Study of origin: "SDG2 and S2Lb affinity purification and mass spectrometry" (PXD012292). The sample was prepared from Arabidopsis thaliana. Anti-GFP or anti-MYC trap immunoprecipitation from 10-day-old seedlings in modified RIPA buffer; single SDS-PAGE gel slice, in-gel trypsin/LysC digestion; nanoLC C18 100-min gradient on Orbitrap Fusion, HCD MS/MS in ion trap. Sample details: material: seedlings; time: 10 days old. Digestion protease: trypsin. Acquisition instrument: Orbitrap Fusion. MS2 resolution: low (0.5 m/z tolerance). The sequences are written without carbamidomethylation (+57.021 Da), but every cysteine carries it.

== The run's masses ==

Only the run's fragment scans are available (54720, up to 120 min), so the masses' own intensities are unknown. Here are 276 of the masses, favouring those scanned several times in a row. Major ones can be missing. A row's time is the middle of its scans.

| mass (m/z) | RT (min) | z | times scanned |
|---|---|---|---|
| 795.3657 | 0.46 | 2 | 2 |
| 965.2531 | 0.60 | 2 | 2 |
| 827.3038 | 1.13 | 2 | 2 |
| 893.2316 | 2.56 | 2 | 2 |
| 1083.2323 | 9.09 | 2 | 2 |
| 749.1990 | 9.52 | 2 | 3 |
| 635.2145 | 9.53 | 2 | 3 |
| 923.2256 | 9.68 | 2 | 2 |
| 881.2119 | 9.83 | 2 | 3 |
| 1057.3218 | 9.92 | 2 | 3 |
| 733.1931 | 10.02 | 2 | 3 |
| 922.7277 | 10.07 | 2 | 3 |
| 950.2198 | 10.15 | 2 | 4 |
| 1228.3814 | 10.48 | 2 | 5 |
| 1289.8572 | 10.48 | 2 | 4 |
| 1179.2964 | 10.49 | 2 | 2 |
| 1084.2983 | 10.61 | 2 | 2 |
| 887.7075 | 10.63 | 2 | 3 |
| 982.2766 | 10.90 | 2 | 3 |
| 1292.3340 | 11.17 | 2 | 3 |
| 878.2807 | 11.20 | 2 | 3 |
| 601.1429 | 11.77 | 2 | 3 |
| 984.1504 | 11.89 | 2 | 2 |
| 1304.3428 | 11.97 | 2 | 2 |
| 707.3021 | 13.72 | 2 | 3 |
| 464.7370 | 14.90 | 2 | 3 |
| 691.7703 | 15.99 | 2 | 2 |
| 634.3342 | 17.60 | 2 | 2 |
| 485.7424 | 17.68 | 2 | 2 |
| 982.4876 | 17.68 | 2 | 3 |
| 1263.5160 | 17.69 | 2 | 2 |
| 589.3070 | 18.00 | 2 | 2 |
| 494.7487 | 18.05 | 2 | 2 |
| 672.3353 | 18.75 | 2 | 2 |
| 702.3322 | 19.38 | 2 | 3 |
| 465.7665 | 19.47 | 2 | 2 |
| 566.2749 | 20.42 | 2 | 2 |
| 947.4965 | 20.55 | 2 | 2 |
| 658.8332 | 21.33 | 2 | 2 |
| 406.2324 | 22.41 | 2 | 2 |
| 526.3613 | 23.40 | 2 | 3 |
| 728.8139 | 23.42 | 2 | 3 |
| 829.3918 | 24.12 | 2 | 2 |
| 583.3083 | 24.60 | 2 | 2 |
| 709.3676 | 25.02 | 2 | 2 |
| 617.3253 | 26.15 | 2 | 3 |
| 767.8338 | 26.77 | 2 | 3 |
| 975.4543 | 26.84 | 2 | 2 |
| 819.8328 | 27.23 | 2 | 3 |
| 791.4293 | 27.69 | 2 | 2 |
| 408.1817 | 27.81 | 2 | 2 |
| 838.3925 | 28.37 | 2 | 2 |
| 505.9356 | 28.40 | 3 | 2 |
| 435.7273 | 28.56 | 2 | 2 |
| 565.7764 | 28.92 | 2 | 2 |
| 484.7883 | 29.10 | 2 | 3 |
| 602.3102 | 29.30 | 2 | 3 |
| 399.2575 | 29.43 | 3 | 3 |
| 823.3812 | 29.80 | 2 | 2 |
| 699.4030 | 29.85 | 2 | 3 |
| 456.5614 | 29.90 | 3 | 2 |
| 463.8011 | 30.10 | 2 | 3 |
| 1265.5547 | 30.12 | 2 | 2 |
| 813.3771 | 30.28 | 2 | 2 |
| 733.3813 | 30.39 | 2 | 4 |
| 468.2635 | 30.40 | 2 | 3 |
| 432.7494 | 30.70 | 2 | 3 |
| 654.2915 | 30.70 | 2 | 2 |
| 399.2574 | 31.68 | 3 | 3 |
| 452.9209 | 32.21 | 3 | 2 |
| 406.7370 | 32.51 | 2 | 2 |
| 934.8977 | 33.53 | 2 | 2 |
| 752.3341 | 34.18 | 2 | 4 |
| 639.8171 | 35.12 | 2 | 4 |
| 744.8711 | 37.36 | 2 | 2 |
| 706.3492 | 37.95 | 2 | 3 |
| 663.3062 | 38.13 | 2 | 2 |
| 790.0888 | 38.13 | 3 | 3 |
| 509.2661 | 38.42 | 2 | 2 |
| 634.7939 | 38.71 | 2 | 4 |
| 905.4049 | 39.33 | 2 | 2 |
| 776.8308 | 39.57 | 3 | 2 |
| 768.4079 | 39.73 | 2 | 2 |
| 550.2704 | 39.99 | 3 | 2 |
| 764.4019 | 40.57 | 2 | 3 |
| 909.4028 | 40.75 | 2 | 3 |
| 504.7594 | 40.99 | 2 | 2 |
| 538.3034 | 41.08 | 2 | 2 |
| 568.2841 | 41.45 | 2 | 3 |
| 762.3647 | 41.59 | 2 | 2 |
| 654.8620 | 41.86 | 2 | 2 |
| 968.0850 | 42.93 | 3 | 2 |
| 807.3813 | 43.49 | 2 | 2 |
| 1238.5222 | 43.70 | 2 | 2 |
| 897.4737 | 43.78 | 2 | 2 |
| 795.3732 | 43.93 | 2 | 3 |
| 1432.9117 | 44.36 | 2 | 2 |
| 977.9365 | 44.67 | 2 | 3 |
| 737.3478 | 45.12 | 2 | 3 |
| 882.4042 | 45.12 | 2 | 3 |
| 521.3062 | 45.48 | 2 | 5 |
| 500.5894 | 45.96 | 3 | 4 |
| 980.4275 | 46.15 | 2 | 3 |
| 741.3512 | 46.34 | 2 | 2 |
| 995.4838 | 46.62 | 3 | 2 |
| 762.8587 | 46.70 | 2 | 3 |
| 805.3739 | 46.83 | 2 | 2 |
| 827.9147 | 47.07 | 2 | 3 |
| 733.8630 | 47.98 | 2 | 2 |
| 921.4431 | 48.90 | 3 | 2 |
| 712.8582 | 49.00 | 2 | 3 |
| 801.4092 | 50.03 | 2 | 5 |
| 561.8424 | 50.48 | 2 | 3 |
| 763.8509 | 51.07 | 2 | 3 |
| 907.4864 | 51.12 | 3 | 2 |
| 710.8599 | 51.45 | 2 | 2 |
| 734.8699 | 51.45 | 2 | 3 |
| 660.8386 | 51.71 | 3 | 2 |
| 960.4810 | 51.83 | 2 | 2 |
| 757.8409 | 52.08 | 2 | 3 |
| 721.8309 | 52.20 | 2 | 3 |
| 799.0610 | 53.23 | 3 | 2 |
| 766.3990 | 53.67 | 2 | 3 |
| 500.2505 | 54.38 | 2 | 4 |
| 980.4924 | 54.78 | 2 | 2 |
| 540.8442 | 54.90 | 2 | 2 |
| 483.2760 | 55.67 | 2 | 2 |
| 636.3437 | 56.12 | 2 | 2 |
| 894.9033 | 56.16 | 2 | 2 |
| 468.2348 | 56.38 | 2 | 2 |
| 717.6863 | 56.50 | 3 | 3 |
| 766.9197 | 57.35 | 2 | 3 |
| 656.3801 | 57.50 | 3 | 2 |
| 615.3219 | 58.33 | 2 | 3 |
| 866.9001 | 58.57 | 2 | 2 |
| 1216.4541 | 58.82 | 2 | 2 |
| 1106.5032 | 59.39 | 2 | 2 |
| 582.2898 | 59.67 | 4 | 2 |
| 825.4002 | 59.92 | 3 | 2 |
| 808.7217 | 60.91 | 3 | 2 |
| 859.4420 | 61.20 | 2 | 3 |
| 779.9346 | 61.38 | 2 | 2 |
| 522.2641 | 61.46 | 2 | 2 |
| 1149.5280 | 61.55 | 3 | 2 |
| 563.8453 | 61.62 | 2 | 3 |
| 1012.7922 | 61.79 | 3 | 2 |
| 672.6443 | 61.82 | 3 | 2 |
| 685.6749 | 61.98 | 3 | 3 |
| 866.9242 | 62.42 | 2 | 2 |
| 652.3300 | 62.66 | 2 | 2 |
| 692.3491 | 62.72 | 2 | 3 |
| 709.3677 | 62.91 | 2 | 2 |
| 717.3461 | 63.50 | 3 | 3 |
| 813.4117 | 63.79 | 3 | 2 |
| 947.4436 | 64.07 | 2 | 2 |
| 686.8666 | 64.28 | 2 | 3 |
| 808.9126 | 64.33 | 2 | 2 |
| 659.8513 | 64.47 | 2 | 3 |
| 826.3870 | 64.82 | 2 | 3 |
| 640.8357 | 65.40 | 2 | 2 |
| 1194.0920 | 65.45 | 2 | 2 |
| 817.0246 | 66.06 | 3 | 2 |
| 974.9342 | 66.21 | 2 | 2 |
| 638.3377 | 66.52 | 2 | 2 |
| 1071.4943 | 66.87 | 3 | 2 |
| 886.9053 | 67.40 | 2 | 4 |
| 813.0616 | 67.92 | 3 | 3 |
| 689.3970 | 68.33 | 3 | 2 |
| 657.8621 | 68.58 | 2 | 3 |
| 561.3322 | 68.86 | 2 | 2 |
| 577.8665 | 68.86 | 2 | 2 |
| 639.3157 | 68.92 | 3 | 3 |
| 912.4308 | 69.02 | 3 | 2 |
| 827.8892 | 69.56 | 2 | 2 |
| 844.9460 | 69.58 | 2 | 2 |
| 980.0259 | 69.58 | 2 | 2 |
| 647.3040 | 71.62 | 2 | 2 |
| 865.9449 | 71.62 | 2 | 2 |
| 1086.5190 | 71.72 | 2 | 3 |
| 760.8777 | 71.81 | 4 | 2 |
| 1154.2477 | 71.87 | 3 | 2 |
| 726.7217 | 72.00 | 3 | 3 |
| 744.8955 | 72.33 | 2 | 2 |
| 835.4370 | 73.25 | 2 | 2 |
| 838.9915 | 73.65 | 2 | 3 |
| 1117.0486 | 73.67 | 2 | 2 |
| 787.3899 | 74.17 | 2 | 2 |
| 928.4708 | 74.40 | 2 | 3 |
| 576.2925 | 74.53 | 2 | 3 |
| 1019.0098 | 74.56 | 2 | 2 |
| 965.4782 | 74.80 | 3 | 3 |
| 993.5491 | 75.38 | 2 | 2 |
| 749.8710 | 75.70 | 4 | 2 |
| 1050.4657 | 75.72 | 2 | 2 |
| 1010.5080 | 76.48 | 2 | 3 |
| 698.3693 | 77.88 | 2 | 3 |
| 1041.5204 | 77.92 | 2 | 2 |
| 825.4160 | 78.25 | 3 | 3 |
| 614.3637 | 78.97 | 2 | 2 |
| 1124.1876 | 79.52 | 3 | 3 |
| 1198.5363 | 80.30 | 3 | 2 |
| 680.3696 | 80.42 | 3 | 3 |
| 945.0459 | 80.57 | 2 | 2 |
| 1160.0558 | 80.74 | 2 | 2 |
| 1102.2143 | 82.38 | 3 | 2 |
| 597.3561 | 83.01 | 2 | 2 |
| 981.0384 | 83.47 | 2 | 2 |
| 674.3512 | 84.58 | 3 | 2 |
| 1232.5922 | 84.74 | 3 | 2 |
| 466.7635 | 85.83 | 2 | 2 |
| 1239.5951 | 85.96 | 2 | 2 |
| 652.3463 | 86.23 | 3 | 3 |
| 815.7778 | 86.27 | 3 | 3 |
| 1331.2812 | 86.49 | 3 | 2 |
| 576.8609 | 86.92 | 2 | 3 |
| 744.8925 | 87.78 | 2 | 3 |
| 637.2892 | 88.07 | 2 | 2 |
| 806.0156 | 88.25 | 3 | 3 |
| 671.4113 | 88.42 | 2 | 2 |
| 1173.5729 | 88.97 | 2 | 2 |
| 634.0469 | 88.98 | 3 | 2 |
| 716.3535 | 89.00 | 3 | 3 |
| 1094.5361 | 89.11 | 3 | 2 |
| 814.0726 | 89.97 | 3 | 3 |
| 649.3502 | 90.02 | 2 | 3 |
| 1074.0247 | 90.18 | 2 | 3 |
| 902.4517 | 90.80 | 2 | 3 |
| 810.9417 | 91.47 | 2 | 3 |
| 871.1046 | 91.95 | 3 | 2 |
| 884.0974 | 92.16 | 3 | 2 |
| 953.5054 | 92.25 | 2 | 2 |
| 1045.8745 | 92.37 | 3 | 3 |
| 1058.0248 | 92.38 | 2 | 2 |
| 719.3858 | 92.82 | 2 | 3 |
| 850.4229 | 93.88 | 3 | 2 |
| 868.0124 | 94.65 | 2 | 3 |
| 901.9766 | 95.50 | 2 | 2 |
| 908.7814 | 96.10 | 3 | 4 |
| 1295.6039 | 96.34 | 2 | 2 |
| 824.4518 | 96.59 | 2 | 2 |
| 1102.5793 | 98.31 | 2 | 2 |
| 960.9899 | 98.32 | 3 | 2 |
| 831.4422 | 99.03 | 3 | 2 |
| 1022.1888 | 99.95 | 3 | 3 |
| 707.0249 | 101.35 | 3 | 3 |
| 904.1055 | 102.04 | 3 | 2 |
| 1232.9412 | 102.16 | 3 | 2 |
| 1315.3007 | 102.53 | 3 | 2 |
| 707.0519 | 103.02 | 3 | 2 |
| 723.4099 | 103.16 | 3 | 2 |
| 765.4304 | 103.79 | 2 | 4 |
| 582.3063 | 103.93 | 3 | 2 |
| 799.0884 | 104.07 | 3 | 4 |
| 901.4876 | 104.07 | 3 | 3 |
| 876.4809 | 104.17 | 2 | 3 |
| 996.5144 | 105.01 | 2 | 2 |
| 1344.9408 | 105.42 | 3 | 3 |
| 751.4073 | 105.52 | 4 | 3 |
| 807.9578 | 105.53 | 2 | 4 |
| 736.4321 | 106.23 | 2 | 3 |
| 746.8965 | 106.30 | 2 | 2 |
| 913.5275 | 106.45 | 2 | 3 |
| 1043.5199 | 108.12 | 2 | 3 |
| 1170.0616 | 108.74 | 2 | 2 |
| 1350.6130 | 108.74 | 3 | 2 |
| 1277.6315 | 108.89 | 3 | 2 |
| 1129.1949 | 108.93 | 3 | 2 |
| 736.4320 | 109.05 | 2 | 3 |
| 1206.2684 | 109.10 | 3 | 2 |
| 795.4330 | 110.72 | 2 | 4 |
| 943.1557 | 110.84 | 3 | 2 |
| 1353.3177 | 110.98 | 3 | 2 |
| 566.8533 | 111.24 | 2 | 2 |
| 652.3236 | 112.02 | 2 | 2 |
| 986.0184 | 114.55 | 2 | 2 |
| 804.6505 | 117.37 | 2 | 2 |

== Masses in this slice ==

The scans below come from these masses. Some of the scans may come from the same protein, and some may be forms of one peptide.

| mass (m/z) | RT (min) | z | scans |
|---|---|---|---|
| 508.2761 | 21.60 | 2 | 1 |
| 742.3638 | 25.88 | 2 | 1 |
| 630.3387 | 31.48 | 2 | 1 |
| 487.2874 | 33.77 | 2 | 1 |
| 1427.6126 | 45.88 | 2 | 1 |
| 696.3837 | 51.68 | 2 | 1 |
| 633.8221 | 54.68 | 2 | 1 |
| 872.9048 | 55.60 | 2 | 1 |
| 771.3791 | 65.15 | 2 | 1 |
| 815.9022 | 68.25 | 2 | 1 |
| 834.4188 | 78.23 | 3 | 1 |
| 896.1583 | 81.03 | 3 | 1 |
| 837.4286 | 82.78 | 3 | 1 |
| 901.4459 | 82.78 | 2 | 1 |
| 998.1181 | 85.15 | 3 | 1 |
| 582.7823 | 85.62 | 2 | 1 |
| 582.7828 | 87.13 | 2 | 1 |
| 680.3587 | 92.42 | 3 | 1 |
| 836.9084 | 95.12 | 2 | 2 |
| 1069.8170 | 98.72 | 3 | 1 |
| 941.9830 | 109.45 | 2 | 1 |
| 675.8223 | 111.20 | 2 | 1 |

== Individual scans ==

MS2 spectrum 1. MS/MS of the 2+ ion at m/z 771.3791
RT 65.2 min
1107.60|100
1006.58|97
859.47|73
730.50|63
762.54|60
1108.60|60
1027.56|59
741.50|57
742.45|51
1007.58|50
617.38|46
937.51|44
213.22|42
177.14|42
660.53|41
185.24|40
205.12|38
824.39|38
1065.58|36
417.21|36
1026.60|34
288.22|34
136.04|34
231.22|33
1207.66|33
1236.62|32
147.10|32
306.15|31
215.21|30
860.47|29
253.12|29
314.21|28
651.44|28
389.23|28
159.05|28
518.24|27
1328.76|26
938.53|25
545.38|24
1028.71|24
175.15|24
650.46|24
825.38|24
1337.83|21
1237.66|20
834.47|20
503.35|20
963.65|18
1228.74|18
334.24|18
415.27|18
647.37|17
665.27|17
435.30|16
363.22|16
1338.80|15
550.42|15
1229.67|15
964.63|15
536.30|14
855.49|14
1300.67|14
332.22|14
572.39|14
Ranked matches: {"GFTETFEINNLEK": "99%"}
Marked peaks: y1 147.10, a2 177.14, b2 205.12, b3-H2O 288.22, b3 306.15, y3 389.23, b4-H2O 417.21, b4 435.30, y4 503.35, b5-H2O 518.24, b5 536.30, y9-H2O^2 545.38, y5 617.38, b6-H2O 665.27, y6 730.50, precursor-H2O^2 762.54, y7 859.47, y7 M+1 860.47, y8 1006.58, y8 M+1 1007.58, y9 1107.60, y9 M+1 1108.60, y10 1236.62, y10 M+1 1237.66, y11 1337.83, y11 M+1 1338.80

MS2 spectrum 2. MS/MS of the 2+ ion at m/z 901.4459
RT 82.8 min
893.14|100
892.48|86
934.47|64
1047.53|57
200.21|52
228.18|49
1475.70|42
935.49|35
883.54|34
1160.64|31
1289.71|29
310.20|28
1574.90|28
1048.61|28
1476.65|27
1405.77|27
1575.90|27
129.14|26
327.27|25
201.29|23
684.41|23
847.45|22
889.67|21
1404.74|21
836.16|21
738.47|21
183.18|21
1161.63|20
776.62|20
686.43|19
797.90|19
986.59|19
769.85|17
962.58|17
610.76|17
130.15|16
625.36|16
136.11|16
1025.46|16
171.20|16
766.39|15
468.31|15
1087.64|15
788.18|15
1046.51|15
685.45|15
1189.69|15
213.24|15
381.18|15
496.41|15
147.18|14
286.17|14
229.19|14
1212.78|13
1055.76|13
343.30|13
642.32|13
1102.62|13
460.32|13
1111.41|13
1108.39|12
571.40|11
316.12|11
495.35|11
Ranked matches: {"QVVADELLSYTDSFSK": "99%"}
Marked peaks: y1-H2O 129.14, Imm-Y 136.11, y1 147.18, a2 200.21, b2 228.18, b3-NH3 310.20, b3 327.27, y3 or b4-NH3 381.18, y4 468.31, b5-H2O 495.35, b5-NH3 496.41, b6-NH3 625.36, b6 642.32, y6 684.41, b7-NH3 738.47, y14^2 788.18, y7 847.45, precursor-H2O^2 892.48, y8 934.47, y8 M+1 935.49, y9 1047.53, y9 M+1 1048.61, y10 1160.64, y10 M+1 1161.63, y11 1289.71, y12 1404.74, y13 1475.70, y13 M+1 1476.65, y14 1574.90, y14 M+1 1575.90

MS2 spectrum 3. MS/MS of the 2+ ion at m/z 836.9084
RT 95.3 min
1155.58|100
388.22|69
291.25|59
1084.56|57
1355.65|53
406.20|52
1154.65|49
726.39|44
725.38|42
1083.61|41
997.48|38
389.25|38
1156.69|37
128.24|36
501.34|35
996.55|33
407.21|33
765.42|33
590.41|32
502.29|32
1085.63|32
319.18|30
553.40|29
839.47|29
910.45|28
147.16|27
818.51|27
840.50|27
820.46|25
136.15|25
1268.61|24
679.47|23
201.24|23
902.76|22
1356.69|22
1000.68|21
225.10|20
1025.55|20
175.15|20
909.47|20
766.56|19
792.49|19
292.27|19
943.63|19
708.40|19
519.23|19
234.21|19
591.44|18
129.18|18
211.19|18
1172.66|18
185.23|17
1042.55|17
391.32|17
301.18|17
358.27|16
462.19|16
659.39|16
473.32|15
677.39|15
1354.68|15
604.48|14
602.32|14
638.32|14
Ranked matches: {"(ac)-LYSIASSAIGDFGDSK": "75%"}
Marked peaks: a1 128.24, Imm-Y 136.15, y1 147.16, y2 234.21, a2 291.25, b2-H2O 301.18, b2 319.18, b3-H2O 388.22, y4 or b3 406.20, b4-H2O 501.34, b4 519.23, y5 553.40, b5 590.41, b6-H2O 659.39, b6 677.39, y7-NH3 708.40, y7 725.38, y8-H2O 820.46, y9 909.47, y10 996.55, y11 1083.61, y12 1154.65, y14 1354.68

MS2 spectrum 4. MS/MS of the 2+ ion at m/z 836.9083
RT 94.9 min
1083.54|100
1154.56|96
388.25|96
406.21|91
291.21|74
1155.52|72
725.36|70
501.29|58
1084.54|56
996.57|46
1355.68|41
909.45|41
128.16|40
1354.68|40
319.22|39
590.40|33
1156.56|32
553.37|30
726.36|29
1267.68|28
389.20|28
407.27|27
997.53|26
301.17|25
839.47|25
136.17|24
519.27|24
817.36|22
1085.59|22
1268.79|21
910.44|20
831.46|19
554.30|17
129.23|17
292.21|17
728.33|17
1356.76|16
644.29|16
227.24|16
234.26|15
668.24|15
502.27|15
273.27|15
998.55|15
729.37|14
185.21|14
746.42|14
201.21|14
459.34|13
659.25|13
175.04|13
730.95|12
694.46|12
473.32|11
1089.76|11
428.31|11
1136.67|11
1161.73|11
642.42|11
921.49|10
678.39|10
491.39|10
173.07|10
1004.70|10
Ranked matches: {"(ac)-LYSIASSAIGDFGDSK": "55%"}
Marked peaks: a1 128.16, Imm-Y 136.17, y2 234.26, a2 291.21, b2-H2O 301.17, b2 319.22, b3-H2O 388.25, y4 or b3 406.21, a4 491.39, b4-H2O 501.29, b4-H2O M+1 502.27, b4 519.27, y5 553.37, b5 590.40, y6 668.24, y7 725.36, y7 M+1 726.36, b7-H2O 746.42, b8-H2O 817.36, y9 909.45, y9 M+1 910.44, y10 996.57, y10 M+1 997.53, y11 1083.54, y11 M+1 1084.54, y12 1154.56, y12 M+1 1155.52, y13 or b12 1267.68, y14 1354.68, y14 M+1 1355.68

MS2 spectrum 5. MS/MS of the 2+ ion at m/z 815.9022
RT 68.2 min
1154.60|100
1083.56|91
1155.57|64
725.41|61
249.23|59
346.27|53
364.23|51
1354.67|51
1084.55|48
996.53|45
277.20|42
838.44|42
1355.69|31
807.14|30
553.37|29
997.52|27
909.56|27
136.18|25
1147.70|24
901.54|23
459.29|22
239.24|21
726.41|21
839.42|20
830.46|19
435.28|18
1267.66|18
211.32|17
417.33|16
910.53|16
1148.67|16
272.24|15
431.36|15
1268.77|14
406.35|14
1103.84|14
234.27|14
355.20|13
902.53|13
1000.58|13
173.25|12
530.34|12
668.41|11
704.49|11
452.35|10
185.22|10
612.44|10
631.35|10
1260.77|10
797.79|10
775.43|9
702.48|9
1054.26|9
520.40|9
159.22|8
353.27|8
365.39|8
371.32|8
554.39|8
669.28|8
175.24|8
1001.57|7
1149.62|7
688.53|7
Ranked matches: {"LYSIASSAIGDFGDSK": "99%"}
Marked peaks: Imm-Y 136.18, y2 234.27, a2 249.23, b2 277.20, b3-H2O 346.27, b3 364.23, b3 M+1 365.39, y4 406.35, b4-H2O 459.29, a5 520.40, b5-H2O 530.34, y5 553.37, y5 M+1 554.39, y6 668.41, b7-H2O 704.49, y7 725.41, y7 M+1 726.41, b8-H2O 775.43, precursor-H2O^2 807.14, y8 838.44, y8 M+1 839.42, y9 909.56, y9 M+1 910.53, y10 996.53, y10 M+1 997.52, y11 1083.56, y11 M+1 1084.55, y12 1154.60, y12 M+1 1155.57, y13 1267.66, y13 M+1 1268.77, y14 1354.67, y14 M+1 1355.69

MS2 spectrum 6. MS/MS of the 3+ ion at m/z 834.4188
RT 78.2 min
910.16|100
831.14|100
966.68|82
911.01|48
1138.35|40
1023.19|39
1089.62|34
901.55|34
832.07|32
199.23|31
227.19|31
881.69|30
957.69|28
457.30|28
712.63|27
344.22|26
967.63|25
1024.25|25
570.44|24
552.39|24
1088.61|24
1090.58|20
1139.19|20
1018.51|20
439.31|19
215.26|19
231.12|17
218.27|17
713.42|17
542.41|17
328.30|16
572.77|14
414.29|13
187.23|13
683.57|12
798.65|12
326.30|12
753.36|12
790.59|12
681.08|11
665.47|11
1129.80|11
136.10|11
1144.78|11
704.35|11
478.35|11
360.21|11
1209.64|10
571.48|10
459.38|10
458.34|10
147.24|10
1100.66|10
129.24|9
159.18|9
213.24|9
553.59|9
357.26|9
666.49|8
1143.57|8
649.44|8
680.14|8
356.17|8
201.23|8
Ranked matches: {"LLTELLGTPTESDLGFTHNEDAK": "99%"}
Marked peaks: y1-H2O 129.24, y1 147.24, a2 199.23, y2-NH3 201.23, y2 218.27, b2 227.19, b3 328.30, y6^2 357.26, b4-H2O 439.31, b4 457.30, b4 M+1 458.34, a5 542.41, b5-H2O 552.39, b5-H2O M+1 553.59, b5 570.44, b5 M+1 571.48, b6-H2O 665.47, b6 683.57, y15^2 831.14, y16^2 881.69, y17^2 910.16, y18^2 966.68, y9 1018.51, y19^2 1023.19, y21^2 1138.35

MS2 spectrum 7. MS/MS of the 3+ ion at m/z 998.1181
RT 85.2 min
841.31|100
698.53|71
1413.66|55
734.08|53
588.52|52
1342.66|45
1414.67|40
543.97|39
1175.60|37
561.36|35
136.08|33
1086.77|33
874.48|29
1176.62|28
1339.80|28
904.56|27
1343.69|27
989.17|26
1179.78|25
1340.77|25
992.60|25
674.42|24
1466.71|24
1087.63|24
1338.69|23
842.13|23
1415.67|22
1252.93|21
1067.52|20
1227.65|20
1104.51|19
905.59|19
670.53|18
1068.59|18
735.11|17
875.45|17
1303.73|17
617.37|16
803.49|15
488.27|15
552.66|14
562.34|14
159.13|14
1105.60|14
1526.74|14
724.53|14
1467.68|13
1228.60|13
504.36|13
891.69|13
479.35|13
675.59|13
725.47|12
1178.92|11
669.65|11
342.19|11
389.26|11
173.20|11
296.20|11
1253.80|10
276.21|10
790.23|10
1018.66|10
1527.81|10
Ranked matches: {"RESEDSGITEAYGAIADCYTELGDLEK": "99%"}
Marked peaks: Imm-Y 136.08, y2 276.21, y3 389.26, b9^2 488.27, y4 504.36, y5 561.36, y5 M+1 562.34, b11^2 588.52, b5 617.37, y6 674.42, y6 M+1 675.59, b13^2 698.53, b14^2 734.08, y7 803.49, b8 874.48, b8 M+1 875.45, y8 904.56, y8 M+1 905.59, y9 1067.52, b20-H2O^2 1086.77, b10 1104.51, b10 M+1 1105.60, b11 1175.60, b11 M+1 1176.62, y22-H2O^2 1179.78, y10 1227.65, y10 M+1 1228.60, b12 1338.69, y11 1342.66, y11 M+1 1343.69, y12 1413.66, y12 M+1 1414.67, b14 1466.71, b14 M+1 1467.68, y13 1526.74, y13 M+1 1527.81

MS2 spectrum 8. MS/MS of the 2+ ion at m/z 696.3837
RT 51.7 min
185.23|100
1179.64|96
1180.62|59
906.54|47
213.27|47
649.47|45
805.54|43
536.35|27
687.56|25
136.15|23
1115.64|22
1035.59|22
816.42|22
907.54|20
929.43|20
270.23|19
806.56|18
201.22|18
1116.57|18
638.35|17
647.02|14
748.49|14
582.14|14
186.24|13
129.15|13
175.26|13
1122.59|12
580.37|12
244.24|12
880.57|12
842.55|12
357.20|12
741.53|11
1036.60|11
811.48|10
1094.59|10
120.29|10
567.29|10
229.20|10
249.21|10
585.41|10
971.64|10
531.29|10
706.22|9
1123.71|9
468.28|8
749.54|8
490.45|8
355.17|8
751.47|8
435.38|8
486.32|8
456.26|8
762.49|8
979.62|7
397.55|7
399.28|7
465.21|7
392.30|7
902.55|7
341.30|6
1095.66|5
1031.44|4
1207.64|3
Ranked matches: {"VIGSETGVITM(ox)LR": "99%"}
Marked peaks: y1 175.26, a2 185.23, b2 213.27, b3 270.23, b4 357.20, y3 435.38, b5-H2O 468.28, b5 486.32, y4 536.35, y12^2 647.02, y5 649.47, precursor-H2O^2 687.56, y6 748.49, y6 M+1 749.54, y7 805.54, y7 M+1 806.56, y8 906.54, y8 M+1 907.54, y9 1035.59, y9 M+1 1036.60, y10 1122.59, y10 M+1 1123.71, y11 1179.64, y11 M+1 1180.62

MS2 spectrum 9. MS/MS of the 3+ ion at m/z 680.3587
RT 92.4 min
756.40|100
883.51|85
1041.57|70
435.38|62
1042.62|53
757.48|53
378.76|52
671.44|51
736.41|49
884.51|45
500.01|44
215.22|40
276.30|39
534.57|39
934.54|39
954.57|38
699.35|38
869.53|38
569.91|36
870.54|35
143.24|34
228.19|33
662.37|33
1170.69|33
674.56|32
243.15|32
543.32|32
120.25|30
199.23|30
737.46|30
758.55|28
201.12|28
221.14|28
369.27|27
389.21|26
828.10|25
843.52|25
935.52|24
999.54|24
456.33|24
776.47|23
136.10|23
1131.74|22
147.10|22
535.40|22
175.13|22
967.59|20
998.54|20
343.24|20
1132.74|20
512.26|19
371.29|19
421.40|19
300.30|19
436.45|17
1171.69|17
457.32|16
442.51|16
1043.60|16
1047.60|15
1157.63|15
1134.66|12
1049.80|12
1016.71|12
Ranked matches: {"RNSPPFGLESAFSFILEK": "99%"}
Marked peaks: Imm-F 120.25, b2^2 136.10, y1 147.10, b4^2 228.19, a2 243.15, y2 276.30, y3-H2O 371.29, b7^2 378.76, y3 389.21, b8^2 435.38, y7^2 442.51, b9^2 500.01, y9-H2O^2 512.26, b10^2 543.32, b11-H2O^2 569.91, precursor-H2O^3 674.56, b6 699.35, y6 736.41, y6 M+1 737.46, b7 756.40, b7 M+1 757.48, b8 869.53, y7 883.51, y7 M+1 884.51, y8 954.57, b9 998.54, y9 1041.57, y9 M+1 1042.62, y10 1170.69, y10 M+1 1171.69

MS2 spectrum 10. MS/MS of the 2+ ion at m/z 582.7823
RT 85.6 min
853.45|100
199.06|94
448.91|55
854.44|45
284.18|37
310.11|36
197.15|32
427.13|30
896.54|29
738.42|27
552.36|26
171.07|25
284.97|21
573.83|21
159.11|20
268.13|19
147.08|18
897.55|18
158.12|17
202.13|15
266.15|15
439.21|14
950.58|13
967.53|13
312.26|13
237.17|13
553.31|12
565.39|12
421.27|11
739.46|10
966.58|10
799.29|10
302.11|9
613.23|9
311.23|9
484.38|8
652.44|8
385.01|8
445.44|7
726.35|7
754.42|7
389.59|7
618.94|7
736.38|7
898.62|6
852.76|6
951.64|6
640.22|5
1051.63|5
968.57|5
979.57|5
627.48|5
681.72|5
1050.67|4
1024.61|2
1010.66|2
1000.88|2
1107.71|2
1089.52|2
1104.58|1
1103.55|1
Ranked matches: {"(+26)-DGIDWLEYK": "85%"}
Marked peaks: y1 147.08, Imm-W 159.11, a2 171.07, b2 199.06, a3 284.18, y2 310.11, b3 312.26, y3-H2O 421.27, b4 427.13, y3 439.21, y4 552.36, y4 M+1 553.31, precursor-H2O^2 573.83, b5 613.23, b6 726.35, y5 738.42, y5 M+1 739.46, y6 853.45, y6 M+1 854.44, y7 966.58

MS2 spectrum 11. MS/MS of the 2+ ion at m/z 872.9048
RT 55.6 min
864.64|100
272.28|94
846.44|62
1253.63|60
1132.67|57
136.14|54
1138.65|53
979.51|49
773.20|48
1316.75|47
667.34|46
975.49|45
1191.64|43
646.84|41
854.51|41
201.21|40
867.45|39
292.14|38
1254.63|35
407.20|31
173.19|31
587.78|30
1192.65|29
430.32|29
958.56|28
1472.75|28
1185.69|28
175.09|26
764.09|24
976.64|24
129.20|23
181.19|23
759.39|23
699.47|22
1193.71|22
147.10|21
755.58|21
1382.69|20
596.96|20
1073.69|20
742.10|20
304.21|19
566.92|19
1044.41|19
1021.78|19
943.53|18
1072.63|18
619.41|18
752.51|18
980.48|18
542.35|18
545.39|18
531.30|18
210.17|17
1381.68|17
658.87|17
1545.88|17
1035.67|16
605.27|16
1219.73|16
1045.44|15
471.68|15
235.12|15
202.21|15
Ranked matches: {"TVYQDYESDINIER": "99%"}
Marked peaks: Imm-Y 136.14, a2 173.19, y1 175.09, b2 201.21, y2 304.21, y4 531.30, b6-H2O 752.51, y6 759.39, y12-H2O^2 764.09, y12^2 773.20, y7 846.44, y8-NH3 or a8 958.56, y8 975.49, y8 M+1 976.64, y9 1138.65, y10 1253.63, y10 M+1 1254.63, y11 1381.68

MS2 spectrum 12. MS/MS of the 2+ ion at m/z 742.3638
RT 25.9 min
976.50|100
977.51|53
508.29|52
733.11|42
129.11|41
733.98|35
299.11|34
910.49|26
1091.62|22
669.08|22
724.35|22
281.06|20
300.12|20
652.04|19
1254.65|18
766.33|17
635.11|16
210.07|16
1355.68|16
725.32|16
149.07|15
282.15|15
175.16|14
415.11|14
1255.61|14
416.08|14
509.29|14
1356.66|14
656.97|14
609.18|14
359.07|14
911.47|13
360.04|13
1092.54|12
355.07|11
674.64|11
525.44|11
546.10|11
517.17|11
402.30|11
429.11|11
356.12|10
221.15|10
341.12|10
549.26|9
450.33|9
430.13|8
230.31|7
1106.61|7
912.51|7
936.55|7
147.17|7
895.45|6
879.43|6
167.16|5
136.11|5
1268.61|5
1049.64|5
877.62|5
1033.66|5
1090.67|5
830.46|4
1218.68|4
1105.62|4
Ranked matches: {"KTYDPIGYNEGAR": "99%"}
Marked peaks: Imm-Y 136.11, y1 175.16, b2 230.31, b4 508.29, b4 M+1 509.29, precursor-H2O^2 733.11, y7 766.33, y8 879.43, a8 910.49, y9 976.50, y9 M+1 977.51, y10 1091.62, y10 M+1 1092.54, y11 1254.65, y11 M+1 1255.61, y12 1355.68, y12 M+1 1356.66

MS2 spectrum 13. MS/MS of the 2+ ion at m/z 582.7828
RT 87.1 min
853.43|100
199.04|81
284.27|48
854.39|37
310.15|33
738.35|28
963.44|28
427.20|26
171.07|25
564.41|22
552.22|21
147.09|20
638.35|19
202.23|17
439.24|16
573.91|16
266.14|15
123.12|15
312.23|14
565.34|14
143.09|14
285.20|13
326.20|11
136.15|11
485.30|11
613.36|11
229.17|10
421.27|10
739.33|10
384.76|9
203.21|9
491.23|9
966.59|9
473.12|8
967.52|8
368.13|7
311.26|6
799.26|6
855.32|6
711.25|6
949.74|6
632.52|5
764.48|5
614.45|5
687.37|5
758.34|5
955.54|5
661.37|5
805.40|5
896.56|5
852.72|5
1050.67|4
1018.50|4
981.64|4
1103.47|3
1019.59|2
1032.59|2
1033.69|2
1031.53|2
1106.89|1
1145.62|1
Same precursor as scan 10, but 2 min later. Shared peaks include that scan's b5, y1, y2, y3, y4, y5, y6 and y7.
Ranked matches: {"(+26)-DGIDWLEYK": "85%"}
Marked peaks: Imm-Y 136.15, y1 147.09, a2 171.07, b2 199.04, a3 284.27, y2 310.15, b3 312.23, y3-H2O 421.27, b4 427.20, y3 439.24, y4 552.22, precursor-H2O^2 573.91, b5 613.36, b5 M+1 614.45, y5 738.35, y5 M+1 739.33, y6 853.43, y6 M+1 854.39, b7 855.32, y7 966.59, b8 1018.50, b8 M+1 1019.59

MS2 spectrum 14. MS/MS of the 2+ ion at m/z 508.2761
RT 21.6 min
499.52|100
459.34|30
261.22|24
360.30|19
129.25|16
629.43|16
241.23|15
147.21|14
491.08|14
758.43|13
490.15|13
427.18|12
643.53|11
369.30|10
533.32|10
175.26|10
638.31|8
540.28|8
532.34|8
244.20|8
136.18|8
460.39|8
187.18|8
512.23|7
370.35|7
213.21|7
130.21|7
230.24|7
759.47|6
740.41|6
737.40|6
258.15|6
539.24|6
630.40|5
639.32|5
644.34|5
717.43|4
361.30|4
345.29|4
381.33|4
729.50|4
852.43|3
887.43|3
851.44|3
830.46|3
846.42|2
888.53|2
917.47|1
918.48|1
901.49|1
Ranked matches: {"QEEGIVVNK": "98%"}
Marked peaks: y1 147.21, b2-NH3 241.23, y2-NH3 244.20, b2 258.15, y2 261.22, y3 360.30, y3 M+1 361.30, b3-H2O 369.30, b4-NH3 427.18, y4 459.34, y4 M+1 460.39, precursor-H2O^2 499.52, b5-H2O 539.24, b5-NH3 540.28, y6 629.43, y6 M+1 630.40, b6-H2O 638.31, b7-H2O 737.40, y7-H2O 740.41, y7 758.43, y7 M+1 759.47, b8-H2O 851.44, b8-NH3 852.43

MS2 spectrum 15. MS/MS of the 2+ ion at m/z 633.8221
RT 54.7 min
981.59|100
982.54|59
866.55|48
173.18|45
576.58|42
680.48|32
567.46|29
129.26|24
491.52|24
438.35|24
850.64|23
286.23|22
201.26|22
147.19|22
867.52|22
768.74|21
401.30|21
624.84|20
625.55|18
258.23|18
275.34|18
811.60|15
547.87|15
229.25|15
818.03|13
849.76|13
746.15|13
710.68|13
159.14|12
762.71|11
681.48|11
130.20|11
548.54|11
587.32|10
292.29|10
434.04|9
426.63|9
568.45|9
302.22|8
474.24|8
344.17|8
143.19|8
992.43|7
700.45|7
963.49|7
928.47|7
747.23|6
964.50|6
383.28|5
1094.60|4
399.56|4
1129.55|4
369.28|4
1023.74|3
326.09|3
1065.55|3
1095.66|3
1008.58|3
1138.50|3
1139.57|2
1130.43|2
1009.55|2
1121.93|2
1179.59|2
Ranked matches: {"DGIDWLEYKK": "99%"}
Marked peaks: y1-H2O 129.26, y1 147.19, Imm-W 159.14, b2 173.18, a3 or y2-NH3 258.23, y2 275.34, b3 286.23, b4-H2O 383.28, b4 401.30, y6^2 434.04, y3 438.35, y7^2 491.52, y8^2 547.87, y4 567.46, y4 M+1 568.45, y9^2 576.58, b5 587.32, precursor-H2O^2 624.84, y5 680.48, y5 M+1 681.48, b6 700.45, y6 866.55, y6 M+1 867.52, y7-H2O 963.49, y7 981.59, y7 M+1 982.54, b8 992.43, y8 1094.60, y8 M+1 1095.66

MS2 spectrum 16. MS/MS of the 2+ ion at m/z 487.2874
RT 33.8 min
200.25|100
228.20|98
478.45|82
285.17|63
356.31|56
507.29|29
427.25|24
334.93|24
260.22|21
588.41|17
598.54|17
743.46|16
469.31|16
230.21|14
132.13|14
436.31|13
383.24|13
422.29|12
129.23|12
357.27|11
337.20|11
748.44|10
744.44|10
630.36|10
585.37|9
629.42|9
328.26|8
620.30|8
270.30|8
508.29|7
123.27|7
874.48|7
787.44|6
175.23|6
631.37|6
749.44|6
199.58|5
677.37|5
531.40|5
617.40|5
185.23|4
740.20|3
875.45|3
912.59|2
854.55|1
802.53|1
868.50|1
Ranked matches: unassigned

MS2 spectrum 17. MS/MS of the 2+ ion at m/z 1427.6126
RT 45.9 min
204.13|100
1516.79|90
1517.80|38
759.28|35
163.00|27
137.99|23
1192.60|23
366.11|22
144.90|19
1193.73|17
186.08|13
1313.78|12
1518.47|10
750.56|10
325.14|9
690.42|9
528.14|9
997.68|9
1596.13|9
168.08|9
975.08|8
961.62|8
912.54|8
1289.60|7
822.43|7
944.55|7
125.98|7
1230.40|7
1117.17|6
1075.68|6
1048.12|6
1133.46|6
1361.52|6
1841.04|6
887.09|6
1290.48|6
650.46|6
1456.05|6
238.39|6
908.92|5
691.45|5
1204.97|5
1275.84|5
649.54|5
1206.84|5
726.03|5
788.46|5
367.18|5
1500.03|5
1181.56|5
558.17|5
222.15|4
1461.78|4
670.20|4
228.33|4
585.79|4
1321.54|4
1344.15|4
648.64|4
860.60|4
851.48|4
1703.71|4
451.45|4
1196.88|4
Ranked matches: no confident match

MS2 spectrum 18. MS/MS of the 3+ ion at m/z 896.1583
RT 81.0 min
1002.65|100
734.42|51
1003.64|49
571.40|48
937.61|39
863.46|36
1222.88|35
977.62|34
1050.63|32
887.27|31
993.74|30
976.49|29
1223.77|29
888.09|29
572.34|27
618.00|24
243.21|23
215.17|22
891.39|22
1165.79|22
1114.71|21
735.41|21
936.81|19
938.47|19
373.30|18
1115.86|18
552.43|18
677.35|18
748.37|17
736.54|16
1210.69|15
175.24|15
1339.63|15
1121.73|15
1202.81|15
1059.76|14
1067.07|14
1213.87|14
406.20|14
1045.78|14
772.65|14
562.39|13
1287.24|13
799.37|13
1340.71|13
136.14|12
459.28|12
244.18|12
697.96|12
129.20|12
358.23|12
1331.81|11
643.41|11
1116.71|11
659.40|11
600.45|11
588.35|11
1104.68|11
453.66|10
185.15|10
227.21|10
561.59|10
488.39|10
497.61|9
Ranked matches: {"ALNKPVIVASQLLESM(ox)IEYPTPTR": "99%"}
Marked peaks: Imm-Y 136.14, y1 175.24, b2 185.15, y3 373.30, b10^2 497.61, b11^2 561.59, y9^2 562.39, y5 571.40, b12^2 618.00, y6 734.42, y6 M+1 735.41, y7 863.46, y15^2 891.39, y8 976.49, b10 993.74, b11-NH3 1104.68, b11 1121.73, y10 1210.69, y11 1339.63, y11 M+1 1340.71

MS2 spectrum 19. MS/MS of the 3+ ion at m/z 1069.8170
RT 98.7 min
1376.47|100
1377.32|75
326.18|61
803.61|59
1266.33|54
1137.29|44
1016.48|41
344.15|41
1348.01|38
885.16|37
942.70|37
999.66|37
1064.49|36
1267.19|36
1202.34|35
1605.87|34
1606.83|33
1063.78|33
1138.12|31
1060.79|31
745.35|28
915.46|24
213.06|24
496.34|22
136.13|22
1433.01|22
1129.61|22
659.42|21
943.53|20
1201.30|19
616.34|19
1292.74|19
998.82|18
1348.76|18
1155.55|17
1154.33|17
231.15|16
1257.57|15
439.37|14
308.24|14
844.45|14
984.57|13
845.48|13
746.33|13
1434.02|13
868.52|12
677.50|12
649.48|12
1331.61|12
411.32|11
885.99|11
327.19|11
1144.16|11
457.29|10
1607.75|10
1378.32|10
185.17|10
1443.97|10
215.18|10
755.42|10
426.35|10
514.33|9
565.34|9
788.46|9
Ranked matches: {"ETLLGYEEFELDYPSEYITAVEGCHDK": "99%"}
Marked peaks: Imm-Y 136.13, b2-H2O 213.06, b2 231.15, b3-H2O 326.18, b3 344.15, b4-H2O 439.37, b4 457.29, b5-H2O 496.34, b5 514.33, y10^2 565.34, y5 616.34, b6-H2O 659.42, b6 677.50, y6 745.35, y6 M+1 746.33, b7-H2O 788.46, y14^2 803.61, y7 844.45, y15^2 885.16, y8 915.46, y16^2 942.70, y17^2 998.82, y9 1016.48, y10 1129.61, y19^2 1137.29, y21^2 1266.33, y11 1292.74, y22^2 1348.01, y23^2 1376.47, y24^2 1433.01, y14 1605.87, y14 M+1 1606.83

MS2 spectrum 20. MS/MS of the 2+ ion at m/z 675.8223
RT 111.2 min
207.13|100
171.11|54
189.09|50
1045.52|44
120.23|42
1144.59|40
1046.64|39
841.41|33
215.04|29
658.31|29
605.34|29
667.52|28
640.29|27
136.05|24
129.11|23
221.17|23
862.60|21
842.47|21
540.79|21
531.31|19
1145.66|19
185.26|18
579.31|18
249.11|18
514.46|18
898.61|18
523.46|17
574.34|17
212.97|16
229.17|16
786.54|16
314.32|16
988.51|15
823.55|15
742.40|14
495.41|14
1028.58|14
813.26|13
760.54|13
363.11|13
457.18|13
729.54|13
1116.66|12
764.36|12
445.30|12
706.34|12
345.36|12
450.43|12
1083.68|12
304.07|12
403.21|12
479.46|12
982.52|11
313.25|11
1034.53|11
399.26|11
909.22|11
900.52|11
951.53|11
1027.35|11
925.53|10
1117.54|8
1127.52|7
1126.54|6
Ranked matches: {"YPSFAQFFGVST": "99%"}
Marked peaks: y2-H2O 189.09, y2 207.13, y4 363.11, b7 841.41, b7 M+1 842.47, b8 988.51, b9-NH3 1028.58, b9 1045.52, b10-H2O 1126.54, b10-NH3 1127.52, b10 1144.59, b10 M+1 1145.66

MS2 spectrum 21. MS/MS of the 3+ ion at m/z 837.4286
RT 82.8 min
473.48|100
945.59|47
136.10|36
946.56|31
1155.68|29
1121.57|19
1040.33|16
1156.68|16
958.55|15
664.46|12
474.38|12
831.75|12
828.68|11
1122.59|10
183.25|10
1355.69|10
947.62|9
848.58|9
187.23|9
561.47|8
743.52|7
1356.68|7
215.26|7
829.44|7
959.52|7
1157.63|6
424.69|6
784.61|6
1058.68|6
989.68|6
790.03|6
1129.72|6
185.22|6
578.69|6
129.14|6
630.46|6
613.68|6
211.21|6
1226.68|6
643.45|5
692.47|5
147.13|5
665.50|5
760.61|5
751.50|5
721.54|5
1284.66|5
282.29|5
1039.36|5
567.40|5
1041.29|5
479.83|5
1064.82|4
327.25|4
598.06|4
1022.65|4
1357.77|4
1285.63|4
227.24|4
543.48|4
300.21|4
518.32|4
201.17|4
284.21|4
Ranked matches: {"VGSCIDGIGVYYAPLPPSPPPPEK": "99%"}
Marked peaks: Imm-Y 136.10, y1 147.13, y3^2 187.23, y5^2 284.21, y9^2 473.48, b11^2 561.47, y5 567.40, y6 664.46, y6 M+1 665.50, y7 751.50, y8 848.58, y9 945.59, y9 M+1 946.56, b10 958.55, b10 M+1 959.52, y10 1058.68, b11 1121.57, b11 M+1 1122.59, y11 1155.68, y11 M+1 1156.68, y12 1226.68, b12 1284.66, b12 M+1 1285.63, b13 1355.69, b13 M+1 1356.68

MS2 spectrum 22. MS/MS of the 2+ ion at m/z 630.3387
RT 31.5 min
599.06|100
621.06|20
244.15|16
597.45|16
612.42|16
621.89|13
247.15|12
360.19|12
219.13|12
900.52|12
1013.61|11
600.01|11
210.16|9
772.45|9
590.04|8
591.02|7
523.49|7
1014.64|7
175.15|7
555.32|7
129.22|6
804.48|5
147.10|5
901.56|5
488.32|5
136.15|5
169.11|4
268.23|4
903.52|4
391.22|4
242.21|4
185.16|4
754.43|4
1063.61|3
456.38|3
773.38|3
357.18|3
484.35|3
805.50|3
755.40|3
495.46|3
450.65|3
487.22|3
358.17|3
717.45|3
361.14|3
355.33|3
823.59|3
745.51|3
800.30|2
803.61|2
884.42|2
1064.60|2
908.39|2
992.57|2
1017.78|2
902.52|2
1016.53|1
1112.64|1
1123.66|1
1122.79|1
Ranked matches: {"M(ox)VIQVVSENPK": "99%"}
Marked peaks: y1-H2O 129.22, y1 147.10, a2 219.13, y2 244.15, b2 247.15, b3 360.19, b3 M+1 361.14, y4 487.22, b4 488.32, a7 745.51, y7-H2O 754.43, y7 772.45, b8-H2O 884.42, y8 900.52, y8 M+1 901.56, b8 902.52, y9 1013.61, y9 M+1 1014.64, b9 1016.53, y10 1112.64

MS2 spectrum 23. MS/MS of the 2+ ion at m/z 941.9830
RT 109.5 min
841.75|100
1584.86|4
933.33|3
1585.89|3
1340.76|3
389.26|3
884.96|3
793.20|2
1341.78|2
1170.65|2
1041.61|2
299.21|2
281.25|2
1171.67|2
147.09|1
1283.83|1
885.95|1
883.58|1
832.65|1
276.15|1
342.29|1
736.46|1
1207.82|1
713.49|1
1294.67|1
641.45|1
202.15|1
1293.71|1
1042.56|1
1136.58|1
Compared with scan 9, the neutral mass is about 156.10 Da lighter. The peaks in common include that scan's y1, y2, y3, y6, y7, y9 and y10.
Ranked matches: {"NSPPFGLESAFSFILEK": "99%"}
Marked peaks: y1 147.09, b2 202.15, y2 276.15, b3 299.21, y3 389.26, y6 736.46, y14^2 793.20, y15^2 841.75, y7 883.58, y16^2 884.96, y9 1041.61, y9 M+1 1042.56, y10 1170.65, y10 M+1 1171.67, y12 1340.76, y12 M+1 1341.78, y14 1584.86, y14 M+1 1585.89

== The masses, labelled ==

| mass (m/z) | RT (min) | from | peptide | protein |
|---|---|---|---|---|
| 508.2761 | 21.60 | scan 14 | QEEGIVVNK | LFNR1 |
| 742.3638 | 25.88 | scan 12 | KTYDPIGYNEGAR | JAL11 |
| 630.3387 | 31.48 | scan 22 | M(ox)VIQVVSENPK | GATB |
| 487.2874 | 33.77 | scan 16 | not assigned | - |
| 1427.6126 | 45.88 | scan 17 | not assigned | - |
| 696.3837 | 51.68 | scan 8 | VIGSETGVITM(ox)LR | JAL11 |
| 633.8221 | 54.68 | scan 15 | DGIDWLEYKK | LFNR1 |
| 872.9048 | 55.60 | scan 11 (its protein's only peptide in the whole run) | TVYQDYESDINIER | Adenine nucleotide alpha hydrolases-like superfamily protein (Q93W91) (rests on one peptide) |
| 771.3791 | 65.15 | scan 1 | GFTETFEINNLEK | JAL11 |
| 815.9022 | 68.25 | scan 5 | LYSIASSAIGDFGDSK | LFNR1 |
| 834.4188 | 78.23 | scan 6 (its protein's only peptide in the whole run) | LLTELLGTPTESDLGFTHNEDAK | MPK3 (rests on one peptide) |
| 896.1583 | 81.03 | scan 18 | ALNKPVIVASQLLESM(ox)IEYPTPTR | PKP1 |
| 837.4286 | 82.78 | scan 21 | VGSCIDGIGVYYAPLPPSPPPPEK | JAL11 |
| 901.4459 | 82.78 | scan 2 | QVVADELLSYTDSFSK | GSTL2 |
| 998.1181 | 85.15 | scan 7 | RESEDSGITEAYGAIADCYTELGDLEK | FLU |
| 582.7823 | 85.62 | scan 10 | (+26)-DGIDWLEYK | LFNR1 |
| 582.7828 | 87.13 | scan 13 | (+26)-DGIDWLEYK | LFNR1 |
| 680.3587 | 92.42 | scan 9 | RNSPPFGLESAFSFILEK | JAL11 |
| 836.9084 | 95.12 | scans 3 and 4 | (ac)-LYSIASSAIGDFGDSK (uncertain) | LFNR1, if the peptide is right |
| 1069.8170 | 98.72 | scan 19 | ETLLGYEEFELDYPSEYITAVEGCHDK | JAL11 |
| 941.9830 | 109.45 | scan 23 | NSPPFGLESAFSFILEK | JAL11 |
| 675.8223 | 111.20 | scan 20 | YPSFAQFFGVST | NAD(P)-binding Rossmann-fold superfamily protein (Q8VZB1) |

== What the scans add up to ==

- Scans 1, 8, 9, 12, 19, 21 and 23: 7 peptides of Jacalin-related lectin 11 (JAL11, Q5XF82). These scans cover residues 62-74, 101-113, 277-300, 355-394 and 400-417 of its 444 residues.
- Scans 5, 10, 13, 14 and 15: 4 peptides of Ferredoxin--NADP reductase, leaf isozyme 1, chloroplastic (LFNR1, Q9FKW6). These scans cover residues 69-77, 140-155 and 338-347 of its 360 residues. Scans 3 and 4 may belong here too.